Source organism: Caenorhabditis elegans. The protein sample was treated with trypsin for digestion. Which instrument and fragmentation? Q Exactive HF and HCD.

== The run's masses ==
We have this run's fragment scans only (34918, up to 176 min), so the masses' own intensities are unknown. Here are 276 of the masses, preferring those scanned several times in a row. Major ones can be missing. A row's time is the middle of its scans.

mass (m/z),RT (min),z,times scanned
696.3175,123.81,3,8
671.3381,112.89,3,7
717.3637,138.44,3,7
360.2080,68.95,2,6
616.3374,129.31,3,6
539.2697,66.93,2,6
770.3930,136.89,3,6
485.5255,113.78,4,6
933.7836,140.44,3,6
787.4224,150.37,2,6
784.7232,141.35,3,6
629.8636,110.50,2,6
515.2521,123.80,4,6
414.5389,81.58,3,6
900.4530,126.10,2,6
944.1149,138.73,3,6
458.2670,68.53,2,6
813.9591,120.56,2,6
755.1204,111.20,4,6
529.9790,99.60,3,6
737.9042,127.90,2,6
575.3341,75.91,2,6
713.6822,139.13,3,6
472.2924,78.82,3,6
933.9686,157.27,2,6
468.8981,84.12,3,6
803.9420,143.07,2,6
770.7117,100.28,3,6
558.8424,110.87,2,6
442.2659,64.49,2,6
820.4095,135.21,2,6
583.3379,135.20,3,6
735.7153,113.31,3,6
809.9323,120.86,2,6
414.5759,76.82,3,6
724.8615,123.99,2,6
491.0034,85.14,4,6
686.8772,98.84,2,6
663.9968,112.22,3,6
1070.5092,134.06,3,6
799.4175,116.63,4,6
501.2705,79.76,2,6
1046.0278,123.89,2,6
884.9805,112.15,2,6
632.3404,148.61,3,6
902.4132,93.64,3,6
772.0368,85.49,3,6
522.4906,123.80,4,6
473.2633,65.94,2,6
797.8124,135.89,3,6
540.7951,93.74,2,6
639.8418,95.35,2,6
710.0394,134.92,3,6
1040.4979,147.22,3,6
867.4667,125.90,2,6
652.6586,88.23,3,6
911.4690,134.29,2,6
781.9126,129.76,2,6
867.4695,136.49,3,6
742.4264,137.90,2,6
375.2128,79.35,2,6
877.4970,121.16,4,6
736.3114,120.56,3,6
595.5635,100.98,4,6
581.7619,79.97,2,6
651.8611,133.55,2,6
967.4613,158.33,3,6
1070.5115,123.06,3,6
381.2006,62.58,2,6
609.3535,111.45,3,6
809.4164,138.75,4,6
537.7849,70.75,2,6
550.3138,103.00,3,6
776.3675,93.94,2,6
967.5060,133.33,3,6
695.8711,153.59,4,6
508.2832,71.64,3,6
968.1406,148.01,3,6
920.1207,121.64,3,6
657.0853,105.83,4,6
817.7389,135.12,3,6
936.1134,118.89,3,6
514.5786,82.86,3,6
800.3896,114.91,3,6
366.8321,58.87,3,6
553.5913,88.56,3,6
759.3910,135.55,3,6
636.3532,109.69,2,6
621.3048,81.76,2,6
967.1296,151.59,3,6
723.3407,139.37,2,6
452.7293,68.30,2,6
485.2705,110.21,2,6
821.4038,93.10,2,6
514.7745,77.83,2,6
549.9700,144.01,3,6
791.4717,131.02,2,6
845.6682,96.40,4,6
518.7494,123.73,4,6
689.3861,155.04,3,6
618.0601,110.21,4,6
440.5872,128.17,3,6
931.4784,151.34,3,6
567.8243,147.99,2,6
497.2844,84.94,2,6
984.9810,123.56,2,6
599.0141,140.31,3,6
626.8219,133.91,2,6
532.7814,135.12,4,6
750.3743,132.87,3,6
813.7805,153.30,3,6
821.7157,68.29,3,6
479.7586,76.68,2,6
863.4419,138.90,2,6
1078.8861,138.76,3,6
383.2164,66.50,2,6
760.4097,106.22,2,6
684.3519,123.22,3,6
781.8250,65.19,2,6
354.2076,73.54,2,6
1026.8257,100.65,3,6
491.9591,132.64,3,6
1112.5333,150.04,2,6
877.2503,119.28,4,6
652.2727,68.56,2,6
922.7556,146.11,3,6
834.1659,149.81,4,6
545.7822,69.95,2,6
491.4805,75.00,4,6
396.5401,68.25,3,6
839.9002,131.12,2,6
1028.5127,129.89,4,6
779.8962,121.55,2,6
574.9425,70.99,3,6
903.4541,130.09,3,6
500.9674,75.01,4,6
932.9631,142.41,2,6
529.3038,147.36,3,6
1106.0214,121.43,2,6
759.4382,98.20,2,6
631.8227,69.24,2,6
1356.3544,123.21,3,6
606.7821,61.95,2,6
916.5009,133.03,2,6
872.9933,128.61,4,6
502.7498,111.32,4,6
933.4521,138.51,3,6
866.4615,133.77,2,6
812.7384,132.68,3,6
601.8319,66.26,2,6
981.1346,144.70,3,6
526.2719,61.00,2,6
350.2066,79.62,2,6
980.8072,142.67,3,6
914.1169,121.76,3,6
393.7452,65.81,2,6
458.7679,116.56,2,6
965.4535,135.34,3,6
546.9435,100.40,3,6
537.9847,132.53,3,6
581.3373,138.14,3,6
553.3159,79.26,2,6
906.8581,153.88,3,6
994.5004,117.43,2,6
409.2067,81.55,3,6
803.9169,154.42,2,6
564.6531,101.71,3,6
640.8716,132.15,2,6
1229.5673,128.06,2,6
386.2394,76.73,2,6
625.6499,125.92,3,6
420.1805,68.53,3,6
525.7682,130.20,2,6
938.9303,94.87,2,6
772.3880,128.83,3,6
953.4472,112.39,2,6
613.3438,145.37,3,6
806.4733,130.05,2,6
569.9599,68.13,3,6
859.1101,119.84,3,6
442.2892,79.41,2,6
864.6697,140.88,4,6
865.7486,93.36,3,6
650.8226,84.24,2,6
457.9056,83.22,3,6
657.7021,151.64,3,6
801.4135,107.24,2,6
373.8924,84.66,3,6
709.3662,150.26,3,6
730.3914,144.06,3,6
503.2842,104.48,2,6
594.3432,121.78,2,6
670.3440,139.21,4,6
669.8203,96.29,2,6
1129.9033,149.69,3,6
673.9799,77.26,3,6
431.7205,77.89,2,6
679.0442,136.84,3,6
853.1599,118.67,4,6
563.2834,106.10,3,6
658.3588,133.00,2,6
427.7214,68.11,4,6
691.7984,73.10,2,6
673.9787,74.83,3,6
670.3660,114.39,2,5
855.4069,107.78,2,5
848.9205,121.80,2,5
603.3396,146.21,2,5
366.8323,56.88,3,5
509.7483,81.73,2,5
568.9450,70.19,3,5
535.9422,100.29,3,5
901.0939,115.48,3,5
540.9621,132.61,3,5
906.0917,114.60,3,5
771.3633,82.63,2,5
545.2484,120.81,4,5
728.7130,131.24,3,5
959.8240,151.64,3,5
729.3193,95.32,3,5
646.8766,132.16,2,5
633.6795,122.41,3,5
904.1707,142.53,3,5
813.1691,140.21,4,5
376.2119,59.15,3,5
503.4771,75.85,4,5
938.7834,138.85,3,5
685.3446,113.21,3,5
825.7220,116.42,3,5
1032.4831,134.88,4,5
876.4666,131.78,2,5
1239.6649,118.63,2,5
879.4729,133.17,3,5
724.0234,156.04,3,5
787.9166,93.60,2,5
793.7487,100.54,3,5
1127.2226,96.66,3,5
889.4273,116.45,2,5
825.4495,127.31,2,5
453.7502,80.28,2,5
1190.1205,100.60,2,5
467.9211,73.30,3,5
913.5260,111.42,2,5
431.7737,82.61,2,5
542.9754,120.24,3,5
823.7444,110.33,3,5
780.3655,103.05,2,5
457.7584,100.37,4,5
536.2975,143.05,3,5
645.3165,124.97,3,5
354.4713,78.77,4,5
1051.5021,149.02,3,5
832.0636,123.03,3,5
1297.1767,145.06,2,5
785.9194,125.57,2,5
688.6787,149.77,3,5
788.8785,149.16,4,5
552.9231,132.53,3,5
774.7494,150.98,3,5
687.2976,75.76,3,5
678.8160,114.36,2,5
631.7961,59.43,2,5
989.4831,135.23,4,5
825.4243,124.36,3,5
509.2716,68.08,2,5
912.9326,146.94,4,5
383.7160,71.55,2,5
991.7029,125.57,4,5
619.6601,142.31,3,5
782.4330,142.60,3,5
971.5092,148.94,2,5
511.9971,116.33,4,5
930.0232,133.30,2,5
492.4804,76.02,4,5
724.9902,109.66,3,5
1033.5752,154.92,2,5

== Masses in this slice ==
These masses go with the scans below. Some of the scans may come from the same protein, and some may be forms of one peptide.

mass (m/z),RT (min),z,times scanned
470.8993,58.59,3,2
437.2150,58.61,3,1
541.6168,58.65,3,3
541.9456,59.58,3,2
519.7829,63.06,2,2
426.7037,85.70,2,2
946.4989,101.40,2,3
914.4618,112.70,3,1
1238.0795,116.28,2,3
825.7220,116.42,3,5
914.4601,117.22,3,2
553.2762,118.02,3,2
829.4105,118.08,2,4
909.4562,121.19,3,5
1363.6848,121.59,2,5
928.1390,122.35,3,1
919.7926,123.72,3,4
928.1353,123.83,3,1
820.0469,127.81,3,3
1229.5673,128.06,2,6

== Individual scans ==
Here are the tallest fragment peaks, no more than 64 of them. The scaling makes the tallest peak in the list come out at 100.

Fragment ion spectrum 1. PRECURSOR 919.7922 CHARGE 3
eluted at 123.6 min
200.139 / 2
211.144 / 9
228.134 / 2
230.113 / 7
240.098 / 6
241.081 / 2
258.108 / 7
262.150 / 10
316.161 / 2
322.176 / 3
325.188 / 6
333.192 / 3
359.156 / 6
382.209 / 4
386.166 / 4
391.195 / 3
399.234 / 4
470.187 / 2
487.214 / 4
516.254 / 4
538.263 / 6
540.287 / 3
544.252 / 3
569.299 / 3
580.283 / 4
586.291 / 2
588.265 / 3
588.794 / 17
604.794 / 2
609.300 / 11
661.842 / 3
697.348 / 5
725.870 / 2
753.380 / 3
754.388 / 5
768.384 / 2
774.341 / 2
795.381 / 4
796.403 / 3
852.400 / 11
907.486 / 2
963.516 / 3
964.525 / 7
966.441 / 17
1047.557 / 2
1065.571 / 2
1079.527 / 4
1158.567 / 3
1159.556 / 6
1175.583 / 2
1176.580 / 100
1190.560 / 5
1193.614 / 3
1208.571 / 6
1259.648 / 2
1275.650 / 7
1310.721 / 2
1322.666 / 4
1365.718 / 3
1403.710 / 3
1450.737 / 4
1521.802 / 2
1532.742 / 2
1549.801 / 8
Annotated peaks: none
Putative IDs: unassigned

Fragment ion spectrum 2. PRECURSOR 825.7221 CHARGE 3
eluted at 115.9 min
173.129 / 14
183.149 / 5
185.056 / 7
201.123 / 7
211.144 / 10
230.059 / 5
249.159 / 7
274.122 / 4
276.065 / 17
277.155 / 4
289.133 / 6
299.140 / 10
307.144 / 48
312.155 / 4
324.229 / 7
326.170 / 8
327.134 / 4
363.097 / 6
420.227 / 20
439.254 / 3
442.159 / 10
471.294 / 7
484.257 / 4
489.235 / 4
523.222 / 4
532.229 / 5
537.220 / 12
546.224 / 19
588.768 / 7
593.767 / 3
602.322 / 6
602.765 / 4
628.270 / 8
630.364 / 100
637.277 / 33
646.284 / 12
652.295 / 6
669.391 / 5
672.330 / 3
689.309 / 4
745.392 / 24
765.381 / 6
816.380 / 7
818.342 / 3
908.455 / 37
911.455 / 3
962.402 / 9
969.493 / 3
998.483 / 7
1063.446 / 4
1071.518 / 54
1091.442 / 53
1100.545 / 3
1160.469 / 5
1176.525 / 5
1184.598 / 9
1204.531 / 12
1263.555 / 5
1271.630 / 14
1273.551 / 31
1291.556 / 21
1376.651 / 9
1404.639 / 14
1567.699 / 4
Annotated peaks:
| m/z | ion |
|---|---|
| 307.144 | y2 |
| 420.227 | y3 |
| 630.364 | y5 |
| 745.392 | y6 |
| 908.455 | y7 |
| 1071.518 | y8 |
| 1184.598 | y9 |
| 1271.630 | y10 |
| 1100.545 | y19(2+) |
| 276.065 | b2 |
| 363.097 | b3 |
| 689.309 | b6 |
| 818.342 | b7 |
| 962.402 | b9 |
| 1091.442 | b10 |
| 546.224 | b10(2+) |
| 1204.531 | b11 |
| 602.765 | b11(2+) |
| 1291.556 | b12 |
| 646.284 | b12(2+) |
| 1404.639 | b13 |
| 1567.699 | b14 |
| 289.133 | y2-H2O |
| 537.220 | b10-H2O(2+) |
| 593.767 | b11-H2O(2+) |
| 1273.551 | b12-H2O |
| 637.277 | b12-H2O(2+) |
| 1063.446 | a10 |
| 1176.525 | a11 |
| 1263.555 | a12 |
| 1376.651 | a13 |
| 173.129 | int(IS-CO) |
| 183.149 | int(PL-CO) |
| 201.123 | int(IS) |
| 211.144 | int(PL) |
| 249.159 | int(IY-CO) |
| 274.122 | int(IC(cam)) |
| 277.155 | int(IY) |
| 299.140 | int(YY-CO) |
| 324.229 | int(PLI) |
| 326.170 | int(DPL) |
| 327.134 | int(YY) |
| 439.254 | int(DPLI) |
| 442.159 | int(YYD) |
| 484.257 | int(PLIC(cam)) |
| 489.235 | int(YDPL) |
Putative IDs:
1. C(cam)DSGIREGSEISIYYDPLIC(cam)K [99%]

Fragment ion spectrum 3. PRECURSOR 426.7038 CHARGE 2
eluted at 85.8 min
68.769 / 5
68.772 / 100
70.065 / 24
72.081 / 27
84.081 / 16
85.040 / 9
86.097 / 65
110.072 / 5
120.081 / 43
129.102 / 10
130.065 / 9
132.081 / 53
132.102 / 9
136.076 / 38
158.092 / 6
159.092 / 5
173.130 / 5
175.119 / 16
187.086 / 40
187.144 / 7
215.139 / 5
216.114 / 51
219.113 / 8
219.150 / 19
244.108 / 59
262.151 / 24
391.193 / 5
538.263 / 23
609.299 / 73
Annotated peaks:
| m/z | ion |
|---|---|
| 175.119 | y1 |
| 262.151 | y2 |
| 391.193 | y3 |
| 538.263 | y4 |
| 609.299 | y5 |
| 244.108 | b2 |
| 158.092 | y1-NH3 |
| 216.114 | a2 |
| 219.113 | int(AF) |
| 120.081 | imm F |
| 159.092 | imm W |
Putative IDs:
1. GWAFESR [99%]

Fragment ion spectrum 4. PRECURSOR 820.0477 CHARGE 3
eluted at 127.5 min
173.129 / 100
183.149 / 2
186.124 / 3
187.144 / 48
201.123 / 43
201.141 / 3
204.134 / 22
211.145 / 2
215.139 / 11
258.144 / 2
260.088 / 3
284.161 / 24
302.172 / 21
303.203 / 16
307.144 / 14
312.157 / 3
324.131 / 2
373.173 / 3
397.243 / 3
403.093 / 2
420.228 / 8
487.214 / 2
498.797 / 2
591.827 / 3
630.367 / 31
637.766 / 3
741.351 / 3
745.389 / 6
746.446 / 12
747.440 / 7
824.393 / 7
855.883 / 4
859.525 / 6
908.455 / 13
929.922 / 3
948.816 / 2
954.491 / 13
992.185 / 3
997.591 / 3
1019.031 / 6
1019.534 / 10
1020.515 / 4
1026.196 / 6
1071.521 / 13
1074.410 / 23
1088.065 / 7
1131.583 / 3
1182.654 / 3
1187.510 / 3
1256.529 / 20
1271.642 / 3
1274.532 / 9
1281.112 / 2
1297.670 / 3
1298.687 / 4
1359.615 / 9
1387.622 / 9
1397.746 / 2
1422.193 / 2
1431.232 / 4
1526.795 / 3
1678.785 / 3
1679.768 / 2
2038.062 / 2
Compared with scan 2, this peptide measures about 17.02 Da lighter. Recurring here: scan 2's y2, y3, y5, y6, y7, y8 and y10. Moved by the same mass, divided by the ion's charge: that scan's b10 to 1074.410, b11 to 1187.510, b12 to 1274.532, b12(2+) to 637.766, b13 to 1387.622.
Annotated peaks:
| m/z | ion |
|---|---|
| 307.144 | y2 |
| 420.228 | y3 |
| 630.367 | y5 |
| 745.389 | y6 |
| 908.455 | y7 |
| 1071.521 | y8 |
| 1271.642 | y10 |
| 403.093 | b4 |
| 1074.410 | b10 |
| 1187.510 | b11 |
| 1274.532 | b12 |
| 637.766 | b12(2+) |
| 1387.622 | b13 |
| 2038.062 | y17-H2O |
| 1019.534 | y17-H2O(2+) |
| 1256.529 | b12-H2O |
| 1359.615 | a13 |
| 258.144 | int(SGI) |
| 260.088 | int(DSG) |
| 373.173 | int(DSGI) |
Putative IDs:
1. C(pyrocam)DSGIREGSEISIYYDPLIC(cam)K [70%]

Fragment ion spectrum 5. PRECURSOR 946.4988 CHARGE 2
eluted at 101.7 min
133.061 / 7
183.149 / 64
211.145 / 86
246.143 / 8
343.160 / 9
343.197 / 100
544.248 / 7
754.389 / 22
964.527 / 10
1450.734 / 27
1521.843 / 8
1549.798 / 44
Annotated peaks:
| m/z | ion |
|---|---|
| 133.061 | y1 |
| 246.143 | y2 |
| 343.197 | y3 |
| 544.248 | b5 |
| 754.389 | b7 |
| 964.527 | b9 |
| 1450.734 | b13 |
| 1549.798 | b14 |
| 183.149 | int(PL-CO) |
| 211.145 | int(PL) |
Putative IDs:
1. VSYGHPLPITQEQVPLN [90%]

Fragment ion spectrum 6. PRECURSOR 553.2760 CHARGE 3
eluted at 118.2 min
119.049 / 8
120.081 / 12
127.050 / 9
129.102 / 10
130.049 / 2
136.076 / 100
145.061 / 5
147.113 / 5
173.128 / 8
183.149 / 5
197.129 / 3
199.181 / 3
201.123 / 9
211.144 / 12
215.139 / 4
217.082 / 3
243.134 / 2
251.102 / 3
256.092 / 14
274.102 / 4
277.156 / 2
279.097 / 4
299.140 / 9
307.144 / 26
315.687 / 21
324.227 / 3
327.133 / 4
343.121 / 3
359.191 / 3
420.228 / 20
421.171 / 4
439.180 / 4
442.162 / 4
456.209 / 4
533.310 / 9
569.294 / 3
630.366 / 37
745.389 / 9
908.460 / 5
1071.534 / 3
Compared with scan 2, the neutral mass is about 817.34 Da lighter. The peaks in common include that scan's y2, y3, y5, y6, y7 and y8. Moved by the same mass: scan 2's b9 to 145.061 (b2 here), b10 to 274.102 (b3 here).
Annotated peaks:
| m/z | ion |
|---|---|
| 147.113 | y1 |
| 307.144 | y2 |
| 420.228 | y3 |
| 533.310 | y4 |
| 630.366 | y5 |
| 315.687 | y5(2+) |
| 745.389 | y6 |
| 908.460 | y7 |
| 1071.534 | y8 |
| 145.061 | b2 |
| 274.102 | b3 |
| 129.102 | y1-H2O |
| 127.050 | b2-H2O |
| 256.092 | b3-H2O |
| 456.209 | b5-H2O |
| 569.294 | b6-H2O |
| 173.128 | int(IS-CO) |
| 183.149 | int(PL-CO) |
| 201.123 | int(IS) |
| 211.144 | int(PL) |
| 215.139 | int(EI-CO) |
| 217.082 | int(SE) |
| 243.134 | int(EI) |
| 251.102 | int(YD-CO) |
| 277.156 | int(IY) |
| 279.097 | int(YD) |
| 299.140 | int(YY-CO) |
| 324.227 | int(PLI) |
| 327.133 | int(YY) |
| 442.162 | int(YYD) |
| 136.076 | imm Y |
Putative IDs:
1. GSEISIYYDPLIC(cam)K [99%]

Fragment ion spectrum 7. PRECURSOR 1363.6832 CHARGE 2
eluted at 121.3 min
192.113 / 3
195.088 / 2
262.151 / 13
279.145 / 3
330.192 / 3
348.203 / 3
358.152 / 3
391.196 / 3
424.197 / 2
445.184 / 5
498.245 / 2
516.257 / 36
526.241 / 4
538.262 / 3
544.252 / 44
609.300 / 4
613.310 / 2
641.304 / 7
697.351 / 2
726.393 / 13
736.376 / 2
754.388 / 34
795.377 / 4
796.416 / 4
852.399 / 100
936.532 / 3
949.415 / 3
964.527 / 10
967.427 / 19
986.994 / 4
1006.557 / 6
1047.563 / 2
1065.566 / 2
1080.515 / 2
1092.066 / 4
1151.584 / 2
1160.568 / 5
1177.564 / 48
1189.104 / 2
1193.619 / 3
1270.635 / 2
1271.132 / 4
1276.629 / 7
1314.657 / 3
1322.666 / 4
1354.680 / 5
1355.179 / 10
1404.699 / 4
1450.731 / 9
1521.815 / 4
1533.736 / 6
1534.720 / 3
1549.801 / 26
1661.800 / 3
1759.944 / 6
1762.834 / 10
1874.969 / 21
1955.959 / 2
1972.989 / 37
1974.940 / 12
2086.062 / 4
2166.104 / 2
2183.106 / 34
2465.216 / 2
Relative to scan 5, the neutral mass is about 834.37 Da heavier. Shared peaks include scan 5's b5, b7, b9, b13 and b14. Shifted by that mass: scan 5's y1 to 967.427 (y8 here), y2 to 1080.515 (y9 here), y3 to 1177.564 (y10 here).
Annotated peaks:
| m/z | ion |
|---|---|
| 262.151 | y2 |
| 391.196 | y3 |
| 538.262 | y4 |
| 609.300 | y5 |
| 795.377 | y6 |
| 852.399 | y7 |
| 967.427 | y8 |
| 1080.515 | y9 |
| 1177.564 | y10 |
| 1276.629 | y11 |
| 1404.699 | y12 |
| 1533.736 | y13 |
| 1661.800 | y14 |
| 1762.834 | y15 |
| 1972.989 | y17 |
| 986.994 | y17(2+) |
| 2086.062 | y18 |
| 2183.106 | y19 |
| 1092.066 | y19(2+) |
| 1189.104 | y21(2+) |
| 1270.635 | y22(2+) |
| 544.252 | b5 |
| 641.304 | b6 |
| 754.388 | b7 |
| 964.527 | b9 |
| 1065.566 | b10 |
| 1193.619 | b11 |
| 1322.666 | b12 |
| 1450.731 | b13 |
| 1549.801 | b14 |
| 1759.944 | b16 |
| 1874.969 | b17 |
| 2465.216 | b22 |
| 949.415 | y8-H2O |
| 1955.959 | y17-NH3 |
| 2166.104 | y19-NH3 |
| 1151.584 | y20-H2O(2+) |
| 526.241 | b5-H2O |
| 736.376 | b7-H2O |
| 1047.563 | b10-H2O |
| 516.257 | a5 |
| 613.310 | a6 |
| 726.393 | a7 |
| 936.532 | a9 |
| 1521.815 | a14 |
| 1354.680 | p-H2O(2+) |
| 1355.179 | p-NH3(2+) |
| 195.088 | int(GH) |
| 348.203 | int(HPL) |
| 358.152 | int(YGH) |
| 445.184 | int(SYGH) |
| 697.351 | int(PITQEQ) |
| 1271.132 | y22(2+) iso1 |
Putative IDs:
1. VSYGHPLPITQEQVPLN(deam)GWAFESR [99%]

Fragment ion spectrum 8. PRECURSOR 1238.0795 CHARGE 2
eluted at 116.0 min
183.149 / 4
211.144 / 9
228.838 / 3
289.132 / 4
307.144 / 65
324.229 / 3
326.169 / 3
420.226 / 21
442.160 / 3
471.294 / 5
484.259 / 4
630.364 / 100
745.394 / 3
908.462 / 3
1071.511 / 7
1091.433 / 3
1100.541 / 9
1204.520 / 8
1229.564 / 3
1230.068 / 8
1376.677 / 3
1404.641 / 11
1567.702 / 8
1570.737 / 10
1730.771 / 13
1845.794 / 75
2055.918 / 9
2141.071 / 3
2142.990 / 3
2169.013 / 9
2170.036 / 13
Same neutral mass as scan 2, in a different charge state and at about the same time. Recurring here: scan 2's b14, y2, y3, y5, y6, y7, y8 and y19(2+).
Annotated peaks:
| m/z | ion |
|---|---|
| 307.144 | y2 |
| 420.226 | y3 |
| 630.364 | y5 |
| 745.394 | y6 |
| 908.462 | y7 |
| 1071.511 | y8 |
| 1100.541 | y19(2+) |
| 1091.433 | b10 |
| 1204.520 | b11 |
| 1404.641 | b13 |
| 1567.702 | b14 |
| 1730.771 | b15 |
| 1845.794 | b16 |
| 2055.918 | b18 |
| 2169.013 | b19 |
| 289.132 | y2-H2O |
| 1229.564 | p-NH3(2+) |
| 183.149 | int(PL-CO) |
| 211.144 | int(PL) |
| 324.229 | int(PLI) |
| 326.169 | int(DPL) |
| 442.160 | int(YYD) |
| 484.259 | int(PLIC(cam)) |
| 1230.068 | p-NH3(2+) iso1 |
Putative IDs:
1. C(cam)DSGIREGSEISIYYDPLIC(cam)K [90%]

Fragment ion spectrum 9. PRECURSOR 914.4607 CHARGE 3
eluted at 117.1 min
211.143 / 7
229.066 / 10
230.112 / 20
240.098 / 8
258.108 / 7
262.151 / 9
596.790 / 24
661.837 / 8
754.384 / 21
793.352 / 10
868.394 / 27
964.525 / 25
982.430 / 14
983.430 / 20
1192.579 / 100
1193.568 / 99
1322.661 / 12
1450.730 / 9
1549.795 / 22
Annotated peaks:
| m/z | ion |
|---|---|
| 262.151 | y2 |
| 868.394 | y7 |
| 982.430 | y8 |
| 1192.579 | y10 |
| 596.790 | y10(2+) |
| 754.384 | b7 |
| 964.525 | b9 |
| 1322.661 | b12 |
| 661.837 | b12(2+) |
| 1450.730 | b13 |
| 1549.795 | b14 |
| 793.352 | y6-H2O |
| 211.143 | int(PL) |
| 230.112 | int(TQ) |
| 240.098 | int(QE-H2O) |
| 258.108 | int(QE) |
Putative IDs:
1. VSYGHPLPITQEQVPLNGW(ox)AFESR [35%]

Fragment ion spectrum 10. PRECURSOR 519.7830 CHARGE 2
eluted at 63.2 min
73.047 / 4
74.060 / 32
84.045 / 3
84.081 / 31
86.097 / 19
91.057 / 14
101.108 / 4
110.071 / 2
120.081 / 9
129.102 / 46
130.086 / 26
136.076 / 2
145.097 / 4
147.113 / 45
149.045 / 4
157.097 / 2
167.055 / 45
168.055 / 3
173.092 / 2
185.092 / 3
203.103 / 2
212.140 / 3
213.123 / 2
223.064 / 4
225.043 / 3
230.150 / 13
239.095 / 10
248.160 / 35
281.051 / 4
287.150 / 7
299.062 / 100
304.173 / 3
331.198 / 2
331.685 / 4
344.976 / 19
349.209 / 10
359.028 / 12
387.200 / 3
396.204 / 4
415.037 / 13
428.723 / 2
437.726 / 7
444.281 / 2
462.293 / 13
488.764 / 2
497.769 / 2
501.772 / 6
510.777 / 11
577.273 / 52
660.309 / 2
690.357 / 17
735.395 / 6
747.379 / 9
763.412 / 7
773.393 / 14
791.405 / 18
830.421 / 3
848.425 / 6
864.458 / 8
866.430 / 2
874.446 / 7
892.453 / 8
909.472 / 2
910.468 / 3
Annotated peaks:
| m/z | ion |
|---|---|
| 147.113 | y1 |
| 248.160 | y2 |
| 349.209 | y3 |
| 462.293 | y4 |
| 735.395 | y7 |
| 304.173 | b2 |
| 577.273 | b5 |
| 690.357 | b6 |
| 791.405 | b7 |
| 396.204 | b7(2+) |
| 892.453 | b8 |
| 129.102 | y1-H2O |
| 130.086 | y1-NH3 |
| 230.150 | y2-H2O |
| 331.198 | y3-H2O |
| 444.281 | y4-H2O |
| 287.150 | b2-NH3 |
| 773.393 | b7-H2O |
| 387.200 | b7-H2O(2+) |
| 874.446 | b8-H2O |
| 437.726 | b8-H2O(2+) |
| 763.412 | a7 |
| 864.458 | a8 |
| 510.777 | p-H2O(2+) |
| 185.092 | int(TT-H2O) |
| 203.103 | int(TT) |
| 74.060 | imm T |
| 84.081 | imm K-NH3 |
| 86.097 | imm L/I |
| 101.108 | imm K |
| 120.081 | imm F |
Putative IDs:
1. FRTGDITTK [99%]

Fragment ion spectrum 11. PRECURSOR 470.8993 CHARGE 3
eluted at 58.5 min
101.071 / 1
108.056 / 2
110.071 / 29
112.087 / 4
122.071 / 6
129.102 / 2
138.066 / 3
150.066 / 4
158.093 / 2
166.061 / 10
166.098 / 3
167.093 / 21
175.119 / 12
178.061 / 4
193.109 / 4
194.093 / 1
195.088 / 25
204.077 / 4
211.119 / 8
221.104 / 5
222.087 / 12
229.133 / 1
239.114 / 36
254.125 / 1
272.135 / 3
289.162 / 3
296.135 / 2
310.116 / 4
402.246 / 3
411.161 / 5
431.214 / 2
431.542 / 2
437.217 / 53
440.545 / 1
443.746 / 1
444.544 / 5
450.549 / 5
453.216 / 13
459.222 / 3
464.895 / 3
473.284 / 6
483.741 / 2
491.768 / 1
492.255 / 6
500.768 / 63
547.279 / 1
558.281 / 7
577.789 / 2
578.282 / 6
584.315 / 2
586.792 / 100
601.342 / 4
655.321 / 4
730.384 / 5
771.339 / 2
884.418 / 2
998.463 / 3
Annotated peaks:
| m/z | ion |
|---|---|
| 175.119 | y1 |
| 289.162 | y2 |
| 402.246 | y3 |
| 473.284 | y4 |
| 601.342 | y5 |
| 730.384 | y6 |
| 443.746 | y7(2+) |
| 500.768 | y8(2+) |
| 558.281 | y9(2+) |
| 586.792 | y10(2+) |
| 655.321 | y11(2+) |
| 437.217 | y11(3+) |
| 239.114 | b2 |
| 296.135 | b3 |
| 411.161 | b4 |
| 158.093 | y1-NH3 |
| 272.135 | y2-NH3 |
| 584.315 | y5-NH3 |
| 491.768 | y8-H2O(2+) |
| 492.255 | y8-NH3(2+) |
| 577.789 | y10-H2O(2+) |
| 578.282 | y10-NH3(2+) |
| 221.104 | b2-H2O |
| 211.119 | a2 |
| 464.895 | p-H2O(3+) |
| 167.093 | int(HG-CO) |
| 195.088 | int(HG) |
| 310.116 | int(HGD) |
| 101.071 | imm Q |
| 110.071 | imm H |
| 112.087 | imm R-NH3 |
Putative IDs:
1. THGDNREQALNR [99%]

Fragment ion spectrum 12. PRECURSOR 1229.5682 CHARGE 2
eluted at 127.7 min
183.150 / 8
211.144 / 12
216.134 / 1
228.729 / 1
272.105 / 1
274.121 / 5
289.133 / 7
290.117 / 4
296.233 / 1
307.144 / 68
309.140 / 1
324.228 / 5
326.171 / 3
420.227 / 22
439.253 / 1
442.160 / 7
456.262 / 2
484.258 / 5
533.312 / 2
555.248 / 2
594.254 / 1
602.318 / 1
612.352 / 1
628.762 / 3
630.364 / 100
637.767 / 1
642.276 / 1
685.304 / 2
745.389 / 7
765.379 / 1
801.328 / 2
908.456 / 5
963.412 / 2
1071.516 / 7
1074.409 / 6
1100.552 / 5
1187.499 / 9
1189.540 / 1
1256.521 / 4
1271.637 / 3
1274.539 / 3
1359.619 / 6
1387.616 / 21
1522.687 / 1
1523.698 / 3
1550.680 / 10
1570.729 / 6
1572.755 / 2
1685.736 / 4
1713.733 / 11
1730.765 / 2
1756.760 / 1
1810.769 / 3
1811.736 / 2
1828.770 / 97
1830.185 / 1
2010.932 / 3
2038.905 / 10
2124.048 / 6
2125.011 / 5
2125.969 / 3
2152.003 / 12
Relative to scan 8, this peptide measures about 17.02 Da lighter. The peaks in common include scan 8's y2, y3, y5, y6, y7, y8 and y19(2+). Shifted by that mass: scan 8's b10 to 1074.409, b11 to 1187.499, b13 to 1387.616, b14 to 1550.680, b15 to 1713.733.
Annotated peaks:
| m/z | ion |
|---|---|
| 307.144 | y2 |
| 420.227 | y3 |
| 533.312 | y4 |
| 630.364 | y5 |
| 745.389 | y6 |
| 908.456 | y7 |
| 1071.516 | y8 |
| 1271.637 | y10 |
| 1100.552 | y19(2+) |
| 801.328 | b7 |
| 1074.409 | b10 |
| 1187.499 | b11 |
| 594.254 | b11(2+) |
| 1274.539 | b12 |
| 637.767 | b12(2+) |
| 1387.616 | b13 |
| 1550.680 | b14 |
| 1713.733 | b15 |
| 1828.770 | b16 |
| 963.412 | b17(2+) |
| 2038.905 | b18 |
| 2152.003 | b19 |
| 289.133 | y2-H2O |
| 290.117 | y2-NH3 |
| 1256.521 | b12-H2O |
| 628.762 | b12-H2O(2+) |
| 685.304 | b13-H2O(2+) |
| 1810.769 | b16-H2O |
| 1811.736 | b16-NH3 |
| 1359.619 | a13 |
| 1522.687 | a14 |
| 183.150 | int(PL-CO) |
| 211.144 | int(PL) |
| 274.121 | int(IC(cam)) |
| 324.228 | int(PLI) |
| 326.171 | int(DPL) |
| 439.253 | int(DPLI) |
| 442.160 | int(YYD) |
| 484.258 | int(PLIC(cam)) |
| 555.248 | int(IYYD) |
Putative IDs:
1. C(pyrocam)DSGIREGSEISIYYDPLIC(cam)K [75%]

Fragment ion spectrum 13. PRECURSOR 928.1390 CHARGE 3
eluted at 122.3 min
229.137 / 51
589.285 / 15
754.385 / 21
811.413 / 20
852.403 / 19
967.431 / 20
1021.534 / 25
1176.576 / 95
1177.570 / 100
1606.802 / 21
Annotated peaks:
| m/z | ion |
|---|---|
| 852.403 | y7 |
| 1176.576 | y10 |
| 811.413 | b7 |
| 1021.534 | b9 |
| 754.385 | b13(2+) |
| 1606.802 | b14 |
| 1177.570 | y10 iso1 |
Putative IDs:
1. VSYGH(cam)PLPITQEQVPLNGWAFESR [20%]
2. (cam)-VSYGHPLPITQEQVPLNGWAFESR [15%]
Too few site-determining ions to place the modification firmly.

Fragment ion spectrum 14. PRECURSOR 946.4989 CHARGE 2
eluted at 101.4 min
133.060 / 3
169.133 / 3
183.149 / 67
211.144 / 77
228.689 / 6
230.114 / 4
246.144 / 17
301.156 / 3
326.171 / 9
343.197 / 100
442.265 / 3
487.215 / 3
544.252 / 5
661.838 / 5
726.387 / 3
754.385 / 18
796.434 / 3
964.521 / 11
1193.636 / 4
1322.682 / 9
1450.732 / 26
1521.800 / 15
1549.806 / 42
Same precursor as scan 5 and at about the same time. Recurring here: that scan's b5, b7, b9, b13, b14, y1, y2 and y3.
Annotated peaks:
| m/z | ion |
|---|---|
| 133.060 | y1 |
| 246.144 | y2 |
| 343.197 | y3 |
| 442.265 | y4 |
| 544.252 | b5 |
| 754.385 | b7 |
| 964.521 | b9 |
| 1193.636 | b11 |
| 1322.682 | b12 |
| 661.838 | b12(2+) |
| 1450.732 | b13 |
| 1549.806 | b14 |
| 326.171 | y3-NH3 |
| 726.387 | a7 |
| 1521.800 | a14 |
| 183.149 | int(PL-CO) |
| 211.144 | int(PL) |
| 230.114 | int(TQ) |
| 487.215 | int(TQEQ) |
Putative IDs:
1. VSYGHPLPITQEQVPLN [99%]

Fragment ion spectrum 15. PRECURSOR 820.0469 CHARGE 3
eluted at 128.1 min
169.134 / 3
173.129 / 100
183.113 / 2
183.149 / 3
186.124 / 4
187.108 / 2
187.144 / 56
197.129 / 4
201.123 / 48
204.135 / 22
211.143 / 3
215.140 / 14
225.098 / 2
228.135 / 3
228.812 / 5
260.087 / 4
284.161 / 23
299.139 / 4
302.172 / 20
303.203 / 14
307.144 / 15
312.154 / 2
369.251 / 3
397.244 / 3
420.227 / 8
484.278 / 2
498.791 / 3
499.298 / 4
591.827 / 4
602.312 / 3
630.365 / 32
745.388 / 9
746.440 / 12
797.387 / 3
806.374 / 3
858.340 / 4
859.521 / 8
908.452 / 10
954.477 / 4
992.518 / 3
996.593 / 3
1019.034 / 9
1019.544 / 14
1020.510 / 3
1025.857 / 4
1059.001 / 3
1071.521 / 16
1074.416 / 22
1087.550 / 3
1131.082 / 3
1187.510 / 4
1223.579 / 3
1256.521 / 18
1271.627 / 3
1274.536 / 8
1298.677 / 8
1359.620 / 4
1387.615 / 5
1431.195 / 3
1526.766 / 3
Compared with scan 8, the neutral mass is about 17.03 Da lighter. Shared peaks include scan 8's y2, y3, y5, y6, y7 and y8. Shifted by that mass: that scan's b10 to 1074.416, b11 to 1187.510, b13 to 1387.615.
Annotated peaks:
| m/z | ion |
|---|---|
| 307.144 | y2 |
| 420.227 | y3 |
| 630.365 | y5 |
| 745.388 | y6 |
| 908.452 | y7 |
| 1071.521 | y8 |
| 1271.627 | y10 |
| 858.340 | b8 |
| 1074.416 | b10 |
| 1187.510 | b11 |
| 1274.536 | b12 |
| 1387.615 | b13 |
| 1256.521 | b12-H2O |
| 1359.620 | a13 |
| 260.087 | int(DSG) |
Putative IDs:
1. C(pyrocam)DSGIREGSEISIYYDPLIC(cam)K [65%]

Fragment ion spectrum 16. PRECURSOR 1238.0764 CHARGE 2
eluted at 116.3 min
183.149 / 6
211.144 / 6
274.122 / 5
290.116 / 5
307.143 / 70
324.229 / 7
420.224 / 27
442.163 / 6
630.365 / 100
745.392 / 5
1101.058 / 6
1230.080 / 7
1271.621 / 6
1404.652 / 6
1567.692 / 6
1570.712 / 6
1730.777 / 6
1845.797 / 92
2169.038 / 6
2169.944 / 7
Same precursor as scan 8 and at about the same time. The peaks in common include that scan's b14, b15, b16, b19, y2, y3, y5 and y6.
Annotated peaks:
| m/z | ion |
|---|---|
| 307.143 | y2 |
| 420.224 | y3 |
| 630.365 | y5 |
| 745.392 | y6 |
| 1271.621 | y10 |
| 1404.652 | b13 |
| 1567.692 | b14 |
| 1730.777 | b15 |
| 1845.797 | b16 |
| 2169.038 | b19 |
| 290.116 | y2-NH3 |
| 183.149 | int(PL-CO) |
| 211.144 | int(PL) |
| 274.122 | int(IC(cam)) |
| 324.229 | int(PLI) |
| 442.163 | int(YYD) |
Putative IDs:
1. C(cam)DSGIREGSEISIYYDPLIC(cam)K [90%]

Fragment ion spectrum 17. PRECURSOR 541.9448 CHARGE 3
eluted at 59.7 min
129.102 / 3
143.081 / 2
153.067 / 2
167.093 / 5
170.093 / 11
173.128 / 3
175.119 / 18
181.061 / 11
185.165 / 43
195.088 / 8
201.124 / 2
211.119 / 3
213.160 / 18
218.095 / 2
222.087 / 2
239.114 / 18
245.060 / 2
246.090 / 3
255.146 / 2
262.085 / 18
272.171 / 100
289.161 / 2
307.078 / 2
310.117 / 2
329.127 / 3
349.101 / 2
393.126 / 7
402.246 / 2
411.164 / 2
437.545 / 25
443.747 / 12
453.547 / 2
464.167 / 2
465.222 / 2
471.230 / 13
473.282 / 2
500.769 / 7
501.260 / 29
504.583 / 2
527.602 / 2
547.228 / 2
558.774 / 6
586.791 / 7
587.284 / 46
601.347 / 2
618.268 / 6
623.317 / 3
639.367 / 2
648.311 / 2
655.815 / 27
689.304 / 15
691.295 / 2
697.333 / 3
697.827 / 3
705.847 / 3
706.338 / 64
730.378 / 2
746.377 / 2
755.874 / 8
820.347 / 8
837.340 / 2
Compared with scan 11, the neutral mass is about 213.14 Da heavier. Recurring here: that scan's y1, y2, y3, y4, y5, y6 and y7(2+).
Annotated peaks:
| m/z | ion |
|---|---|
| 175.119 | y1 |
| 289.161 | y2 |
| 402.246 | y3 |
| 473.282 | y4 |
| 601.347 | y5 |
| 730.378 | y6 |
| 443.747 | y7(2+) |
| 501.260 | y8(2+) |
| 558.774 | y9(2+) |
| 587.284 | y10(2+) |
| 655.815 | y11(2+) |
| 437.545 | y11(3+) |
| 706.338 | y12(2+) |
| 471.230 | y12(3+) |
| 755.874 | y13(2+) |
| 213.160 | b2 |
| 623.317 | b6 |
| 697.333 | y12-H2O(2+) |
| 697.827 | y12-NH3(2+) |
| 185.165 | a2 |
| 167.093 | int(HG-CO) |
| 173.128 | int(VT-CO) |
| 195.088 | int(HG) |
| 201.124 | int(VT) |
| 211.119 | int(TH-CO) |
| 239.114 | int(TH) |
| 310.117 | int(HGD) |
| 411.164 | int(THGD) |
Putative IDs:
1. LVTHGDN(deam)REQALNR [99%]

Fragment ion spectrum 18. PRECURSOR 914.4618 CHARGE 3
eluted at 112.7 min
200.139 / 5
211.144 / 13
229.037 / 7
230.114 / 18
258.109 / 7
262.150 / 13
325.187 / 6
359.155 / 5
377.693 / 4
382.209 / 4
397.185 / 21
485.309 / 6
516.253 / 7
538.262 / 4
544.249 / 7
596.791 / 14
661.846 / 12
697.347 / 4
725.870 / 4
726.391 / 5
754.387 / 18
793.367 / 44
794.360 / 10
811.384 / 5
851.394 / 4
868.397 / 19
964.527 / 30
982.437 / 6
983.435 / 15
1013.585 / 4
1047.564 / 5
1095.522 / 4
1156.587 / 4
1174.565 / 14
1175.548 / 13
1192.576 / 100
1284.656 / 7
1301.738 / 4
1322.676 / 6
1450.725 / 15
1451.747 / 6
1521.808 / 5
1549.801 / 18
Relative to scan 7, this peptide measures about 15.01 Da heavier. The peaks in common include that scan's b5, b7, b9, b12, b13, b14, y2 and y4. Shifted by that mass: scan 7's y8 to 982.437, y9 to 1095.522, y10 to 1192.576.
Annotated peaks:
| m/z | ion |
|---|---|
| 262.150 | y2 |
| 538.262 | y4 |
| 868.397 | y7 |
| 982.437 | y8 |
| 1095.522 | y9 |
| 1192.576 | y10 |
| 596.791 | y10(2+) |
| 544.249 | b5 |
| 754.387 | b7 |
| 377.693 | b7(2+) |
| 964.527 | b9 |
| 1322.676 | b12 |
| 661.846 | b12(2+) |
| 1450.725 | b13 |
| 725.870 | b13(2+) |
| 1549.801 | b14 |
| 793.367 | y6-H2O |
| 397.185 | y6-H2O(2+) |
| 1174.565 | y10-H2O |
| 1175.548 | y10-NH3 |
| 1047.564 | b10-H2O |
| 516.253 | a5 |
| 726.391 | a7 |
| 1521.808 | a14 |
| 211.144 | int(PL) |
| 230.114 | int(TQ) |
| 258.109 | int(QE) |
| 325.187 | int(QVP) |
| 359.155 | int(TQE) |
| 382.209 | int(PLNG) |
| 697.347 | int(PITQEQ) |
Putative IDs:
1. VSYGHPLPITQEQVPLNGW(ox)AFESR [70%]

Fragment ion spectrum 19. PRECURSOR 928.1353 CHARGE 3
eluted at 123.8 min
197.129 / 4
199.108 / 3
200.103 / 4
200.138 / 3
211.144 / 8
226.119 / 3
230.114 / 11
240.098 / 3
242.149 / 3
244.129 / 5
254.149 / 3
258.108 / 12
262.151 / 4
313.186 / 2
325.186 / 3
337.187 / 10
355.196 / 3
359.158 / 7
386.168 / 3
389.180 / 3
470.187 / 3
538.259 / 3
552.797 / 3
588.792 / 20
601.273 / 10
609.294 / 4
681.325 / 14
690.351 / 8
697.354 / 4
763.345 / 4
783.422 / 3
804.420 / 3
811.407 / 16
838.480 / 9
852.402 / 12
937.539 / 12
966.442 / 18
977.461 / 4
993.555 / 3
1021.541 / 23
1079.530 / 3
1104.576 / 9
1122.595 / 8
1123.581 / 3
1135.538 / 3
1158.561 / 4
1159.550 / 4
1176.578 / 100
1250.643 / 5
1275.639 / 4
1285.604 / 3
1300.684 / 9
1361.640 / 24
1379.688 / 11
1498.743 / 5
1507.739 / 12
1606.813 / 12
Compared with scan 7, this peptide measures about 56.03 Da heavier. The peaks in common include that scan's y2, y4, y5 and y7.
Annotated peaks:
| m/z | ion |
|---|---|
| 262.151 | y2 |
| 538.259 | y4 |
| 609.294 | y5 |
| 852.402 | y7 |
| 966.442 | y8 |
| 1079.530 | y9 |
| 1176.578 | y10 |
| 588.792 | y10(2+) |
| 1275.639 | y11 |
| 244.129 | b2 |
| 601.273 | b5 |
| 811.407 | b7 |
| 1021.541 | b9 |
| 1122.595 | b10 |
| 1250.643 | b11 |
| 1379.688 | b12 |
| 690.351 | b12(2+) |
| 1507.739 | b13 |
| 1606.813 | b14 |
| 1158.561 | y10-H2O |
| 1159.550 | y10-NH3 |
| 226.119 | b2-H2O |
| 389.180 | b3-H2O |
| 1104.576 | b10-H2O |
| 552.797 | b10-H2O(2+) |
| 993.555 | a9 |
| 197.129 | int(VP) |
| 211.144 | int(PL) |
| 230.114 | int(TQ) |
| 240.098 | int(QE-H2O) |
| 258.108 | int(QE) |
| 325.186 | int(QVP) |
| 359.158 | int(TQE) |
| 386.168 | int(QEQ) |
| 697.354 | int(PITQEQ) |
Putative IDs:
1. (cam)-VSYGHPLPITQEQVPLNGWAFESR [65%]

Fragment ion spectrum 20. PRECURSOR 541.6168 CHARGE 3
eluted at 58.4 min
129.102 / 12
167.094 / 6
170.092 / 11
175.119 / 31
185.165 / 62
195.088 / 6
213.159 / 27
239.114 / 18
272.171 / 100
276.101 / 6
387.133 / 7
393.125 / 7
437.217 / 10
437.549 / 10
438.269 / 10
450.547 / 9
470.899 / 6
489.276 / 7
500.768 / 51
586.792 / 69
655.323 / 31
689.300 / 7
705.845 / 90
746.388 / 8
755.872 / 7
Compared with scan 17, the neutral mass is about 0.98 Da lighter. The peaks in common include that scan's b2 and y1. Moved by the same mass, divided by the ion's charge: that scan's y8(2+) to 500.768, y10(2+) to 586.792, y11(2+) to 655.323, y11(3+) to 437.217, y12(2+) to 705.845.
Annotated peaks:
| m/z | ion |
|---|---|
| 175.119 | y1 |
| 500.768 | y8(2+) |
| 586.792 | y10(2+) |
| 655.323 | y11(2+) |
| 437.217 | y11(3+) |
| 705.845 | y12(2+) |
| 470.899 | y12(3+) |
| 213.159 | b2 |
| 185.165 | a2 |
| 167.094 | int(HG-CO) |
| 195.088 | int(HG) |
| 239.114 | int(TH) |
| 437.549 | y11(3+) iso1 |
Putative IDs:
1. LVTHGDNREQALNR [90%]

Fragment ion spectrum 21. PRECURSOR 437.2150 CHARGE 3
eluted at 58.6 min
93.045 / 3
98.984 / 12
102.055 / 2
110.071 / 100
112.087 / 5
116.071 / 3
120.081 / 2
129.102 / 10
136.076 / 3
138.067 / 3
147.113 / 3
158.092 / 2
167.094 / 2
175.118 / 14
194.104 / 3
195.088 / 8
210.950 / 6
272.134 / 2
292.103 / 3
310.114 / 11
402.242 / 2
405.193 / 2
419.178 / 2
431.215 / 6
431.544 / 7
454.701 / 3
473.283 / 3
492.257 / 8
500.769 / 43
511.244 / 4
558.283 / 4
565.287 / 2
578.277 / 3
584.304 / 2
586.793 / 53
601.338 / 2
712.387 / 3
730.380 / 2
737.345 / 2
Against scan 11, the neutral mass is about 101.05 Da lighter. Shared peaks include that scan's y1, y3, y4, y5, y6, y8(2+), y9(2+) and y10(2+). Moved by the same mass: that scan's b3 to 195.088 (b2 here), b4 to 310.114 (b3 here).
Annotated peaks:
| m/z | ion |
|---|---|
| 175.118 | y1 |
| 402.242 | y3 |
| 473.283 | y4 |
| 601.338 | y5 |
| 730.380 | y6 |
| 500.769 | y8(2+) |
| 558.283 | y9(2+) |
| 586.793 | y10(2+) |
| 195.088 | b2 |
| 310.114 | b3 |
| 419.178 | b7(2+) |
| 454.701 | b8(2+) |
| 511.244 | b9(2+) |
| 158.092 | y1-NH3 |
| 272.134 | y2-NH3 |
| 584.304 | y5-NH3 |
| 712.387 | y6-H2O |
| 492.257 | y8-NH3(2+) |
| 578.277 | y10-NH3(2+) |
| 292.103 | b3-H2O |
| 167.094 | a2 |
| 431.215 | p-H2O(3+) |
| 431.544 | p-NH3(3+) |
| 102.055 | imm E |
| 110.071 | imm H |
| 112.087 | imm R-NH3 |
Putative IDs:
1. HGDNREQALNR [99%]

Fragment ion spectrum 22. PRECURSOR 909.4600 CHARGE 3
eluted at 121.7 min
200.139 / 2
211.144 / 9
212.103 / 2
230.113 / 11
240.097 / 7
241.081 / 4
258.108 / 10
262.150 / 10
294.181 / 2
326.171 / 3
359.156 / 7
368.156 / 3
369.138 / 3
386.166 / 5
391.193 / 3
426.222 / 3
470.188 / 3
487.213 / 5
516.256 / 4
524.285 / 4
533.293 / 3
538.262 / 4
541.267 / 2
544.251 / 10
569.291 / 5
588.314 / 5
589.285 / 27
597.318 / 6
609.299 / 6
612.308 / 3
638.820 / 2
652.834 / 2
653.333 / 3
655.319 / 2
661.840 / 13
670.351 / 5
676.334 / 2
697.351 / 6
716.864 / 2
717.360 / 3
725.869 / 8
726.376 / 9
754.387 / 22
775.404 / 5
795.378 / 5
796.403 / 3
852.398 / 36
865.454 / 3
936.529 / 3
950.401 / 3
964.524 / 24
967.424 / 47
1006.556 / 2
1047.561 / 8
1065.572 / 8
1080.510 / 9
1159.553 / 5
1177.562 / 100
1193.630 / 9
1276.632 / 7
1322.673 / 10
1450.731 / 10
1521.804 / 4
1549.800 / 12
The same neutral mass as scan 7, at another charge and at about the same time. Shared peaks include that scan's y4, y5, y6, y7, y8, y9, y10 and y11.
Annotated peaks:
| m/z | ion |
|---|---|
| 262.150 | y2 |
| 391.193 | y3 |
| 538.262 | y4 |
| 609.299 | y5 |
| 795.378 | y6 |
| 852.398 | y7 |
| 967.424 | y8 |
| 1080.510 | y9 |
| 1177.562 | y10 |
| 589.285 | y10(2+) |
| 1276.632 | y11 |
| 638.820 | y11(2+) |
| 544.251 | b5 |
| 754.387 | b7 |
| 426.222 | b8(2+) |
| 964.524 | b9 |
| 1065.572 | b10 |
| 533.293 | b10(2+) |
| 1193.630 | b11 |
| 597.318 | b11(2+) |
| 1322.673 | b12 |
| 661.840 | b12(2+) |
| 1450.731 | b13 |
| 725.869 | b13(2+) |
| 1549.800 | b14 |
| 775.404 | b14(2+) |
| 950.401 | y8-NH3 |
| 1159.553 | y10-H2O |
| 1047.561 | b10-H2O |
| 524.285 | b10-H2O(2+) |
| 588.314 | b11-H2O(2+) |
| 652.834 | b12-H2O(2+) |
| 653.333 | b12-NH3(2+) |
| 716.864 | b13-H2O(2+) |
| 717.360 | b13-NH3(2+) |
| 516.256 | a5 |
| 936.529 | a9 |
| 1521.804 | a14 |
| 211.144 | int(PL) |
| 212.103 | int(TQ-H2O) |
| 230.113 | int(TQ) |
| 240.097 | int(QE-H2O) |
| 258.108 | int(QE) |
| 326.171 | int(PLN(deam)) |
| 359.156 | int(TQE) |
| 368.156 | int(QEQ-H2O) |
| 386.166 | int(QEQ) |
| 487.213 | int(TQEQ) |
| 569.291 | int(PITQE) |
| 697.351 | int(PITQEQ) |
| 726.376 | b13(2+) iso1 |
Putative IDs:
1. VSYGHPLPITQEQVPLN(deam)GWAFESR [99%]

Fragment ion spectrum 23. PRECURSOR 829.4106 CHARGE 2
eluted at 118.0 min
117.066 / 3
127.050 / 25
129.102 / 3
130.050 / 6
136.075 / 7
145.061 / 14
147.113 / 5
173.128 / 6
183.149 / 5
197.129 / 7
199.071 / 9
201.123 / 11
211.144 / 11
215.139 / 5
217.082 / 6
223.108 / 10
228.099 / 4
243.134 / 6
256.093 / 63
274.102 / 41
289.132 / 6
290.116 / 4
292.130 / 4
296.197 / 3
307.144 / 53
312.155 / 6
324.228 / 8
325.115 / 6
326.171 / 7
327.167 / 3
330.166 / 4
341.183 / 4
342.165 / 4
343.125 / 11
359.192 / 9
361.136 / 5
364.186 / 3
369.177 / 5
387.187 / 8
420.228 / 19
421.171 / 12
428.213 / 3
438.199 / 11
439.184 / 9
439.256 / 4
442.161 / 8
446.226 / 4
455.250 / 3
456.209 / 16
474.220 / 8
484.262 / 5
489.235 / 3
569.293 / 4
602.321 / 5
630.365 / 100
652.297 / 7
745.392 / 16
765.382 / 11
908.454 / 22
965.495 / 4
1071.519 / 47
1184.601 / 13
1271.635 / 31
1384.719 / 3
Same neutral mass as scan 6, at another charge and at about the same time. The peaks in common include scan 6's b3, y1, y2, y3, y5, y6, y7 and y8.
Annotated peaks:
| m/z | ion |
|---|---|
| 147.113 | y1 |
| 307.144 | y2 |
| 420.228 | y3 |
| 630.365 | y5 |
| 745.392 | y6 |
| 908.454 | y7 |
| 1071.519 | y8 |
| 1184.601 | y9 |
| 1271.635 | y10 |
| 1384.719 | y11 |
| 145.061 | b2 |
| 274.102 | b3 |
| 387.187 | b4 |
| 474.220 | b5 |
| 129.102 | y1-H2O |
| 289.132 | y2-H2O |
| 290.116 | y2-NH3 |
| 127.050 | b2-H2O |
| 256.093 | b3-H2O |
| 369.177 | b4-H2O |
| 456.209 | b5-H2O |
| 569.293 | b6-H2O |
| 117.066 | a2 |
| 359.192 | a4 |
| 446.226 | a5 |
| 173.128 | int(IS-CO) |
| 183.149 | int(PL-CO) |
| 199.071 | int(SE-H2O) |
| 201.123 | int(IS) |
| 211.144 | int(PL) |
| 215.139 | int(EI-CO) |
| 217.082 | int(SE) |
| 243.134 | int(EI) |
| 312.155 | int(SEI-H2O) |
| 324.228 | int(PLI) |
| 326.171 | int(DPL) |
| 330.166 | int(SEI) |
| 364.186 | int(SIY) |
| 439.256 | int(DPLI) |
| 442.161 | int(YYD) |
| 484.262 | int(PLIC(cam)) |
| 489.235 | int(YDPL) |
| 136.075 | imm Y |
Putative IDs:
1. GSEISIYYDPLIC(cam)K [99%]

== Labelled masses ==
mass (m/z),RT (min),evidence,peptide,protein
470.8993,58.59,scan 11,THGDNREQALNR,pcca-1
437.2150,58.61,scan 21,HGDNREQALNR,pcca-1
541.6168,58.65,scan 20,LVTHGDNREQALNR,pcca-1
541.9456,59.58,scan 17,LVTHGDN(deam)REQALNR,pcca-1
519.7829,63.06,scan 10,FRTGDITTK,pcca-1
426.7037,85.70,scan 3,GWAFESR,pcca-1
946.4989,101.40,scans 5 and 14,VSYGHPLPITQEQVPLN,pcca-1
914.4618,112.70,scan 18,VSYGHPLPITQEQVPLNGW(ox)AFESR (uncertain),"pcca-1, if the peptide is right"
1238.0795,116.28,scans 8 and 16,C(cam)DSGIREGSEISIYYDPLIC(cam)K,pcca-1
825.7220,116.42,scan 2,C(cam)DSGIREGSEISIYYDPLIC(cam)K,pcca-1
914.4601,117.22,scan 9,VSYGHPLPITQEQVPLNGW(ox)AFESR (only a guess),"pcca-1, if the peptide is right"
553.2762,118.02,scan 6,GSEISIYYDPLIC(cam)K,pcca-1
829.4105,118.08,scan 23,GSEISIYYDPLIC(cam)K,pcca-1
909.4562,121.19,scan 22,VSYGHPLPITQEQVPLN(deam)GWAFESR,pcca-1
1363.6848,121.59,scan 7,VSYGHPLPITQEQVPLN(deam)GWAFESR,pcca-1
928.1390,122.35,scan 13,VSYGH(cam)PLPITQEQVPLNGWAFESR (only a guess),"pcca-1, if the peptide is right"
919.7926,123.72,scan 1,not assigned,-
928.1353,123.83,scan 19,(cam)-VSYGHPLPITQEQVPLNGWAFESR (uncertain),"pcca-1, if the peptide is right"
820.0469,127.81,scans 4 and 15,C(pyrocam)DSGIREGSEISIYYDPLIC(cam)K (uncertain),"pcca-1, if the peptide is right"
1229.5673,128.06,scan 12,C(pyrocam)DSGIREGSEISIYYDPLIC(cam)K (uncertain),"pcca-1, if the peptide is right"

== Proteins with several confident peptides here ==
- Scans 2, 3, 5, 6, 7, 8, 10, 11, 14, 16, 17, 20, 21, 22 and 23: 9 peptides of Propionyl-CoA carboxylase alpha chain, mitochondrial (pcca-1, Q19842). These scans cover residues 362-385, 417-451 and 480-488 of its 724 residues. Scans 4, 9, 12, 13, 15, 18 and 19 may belong here too.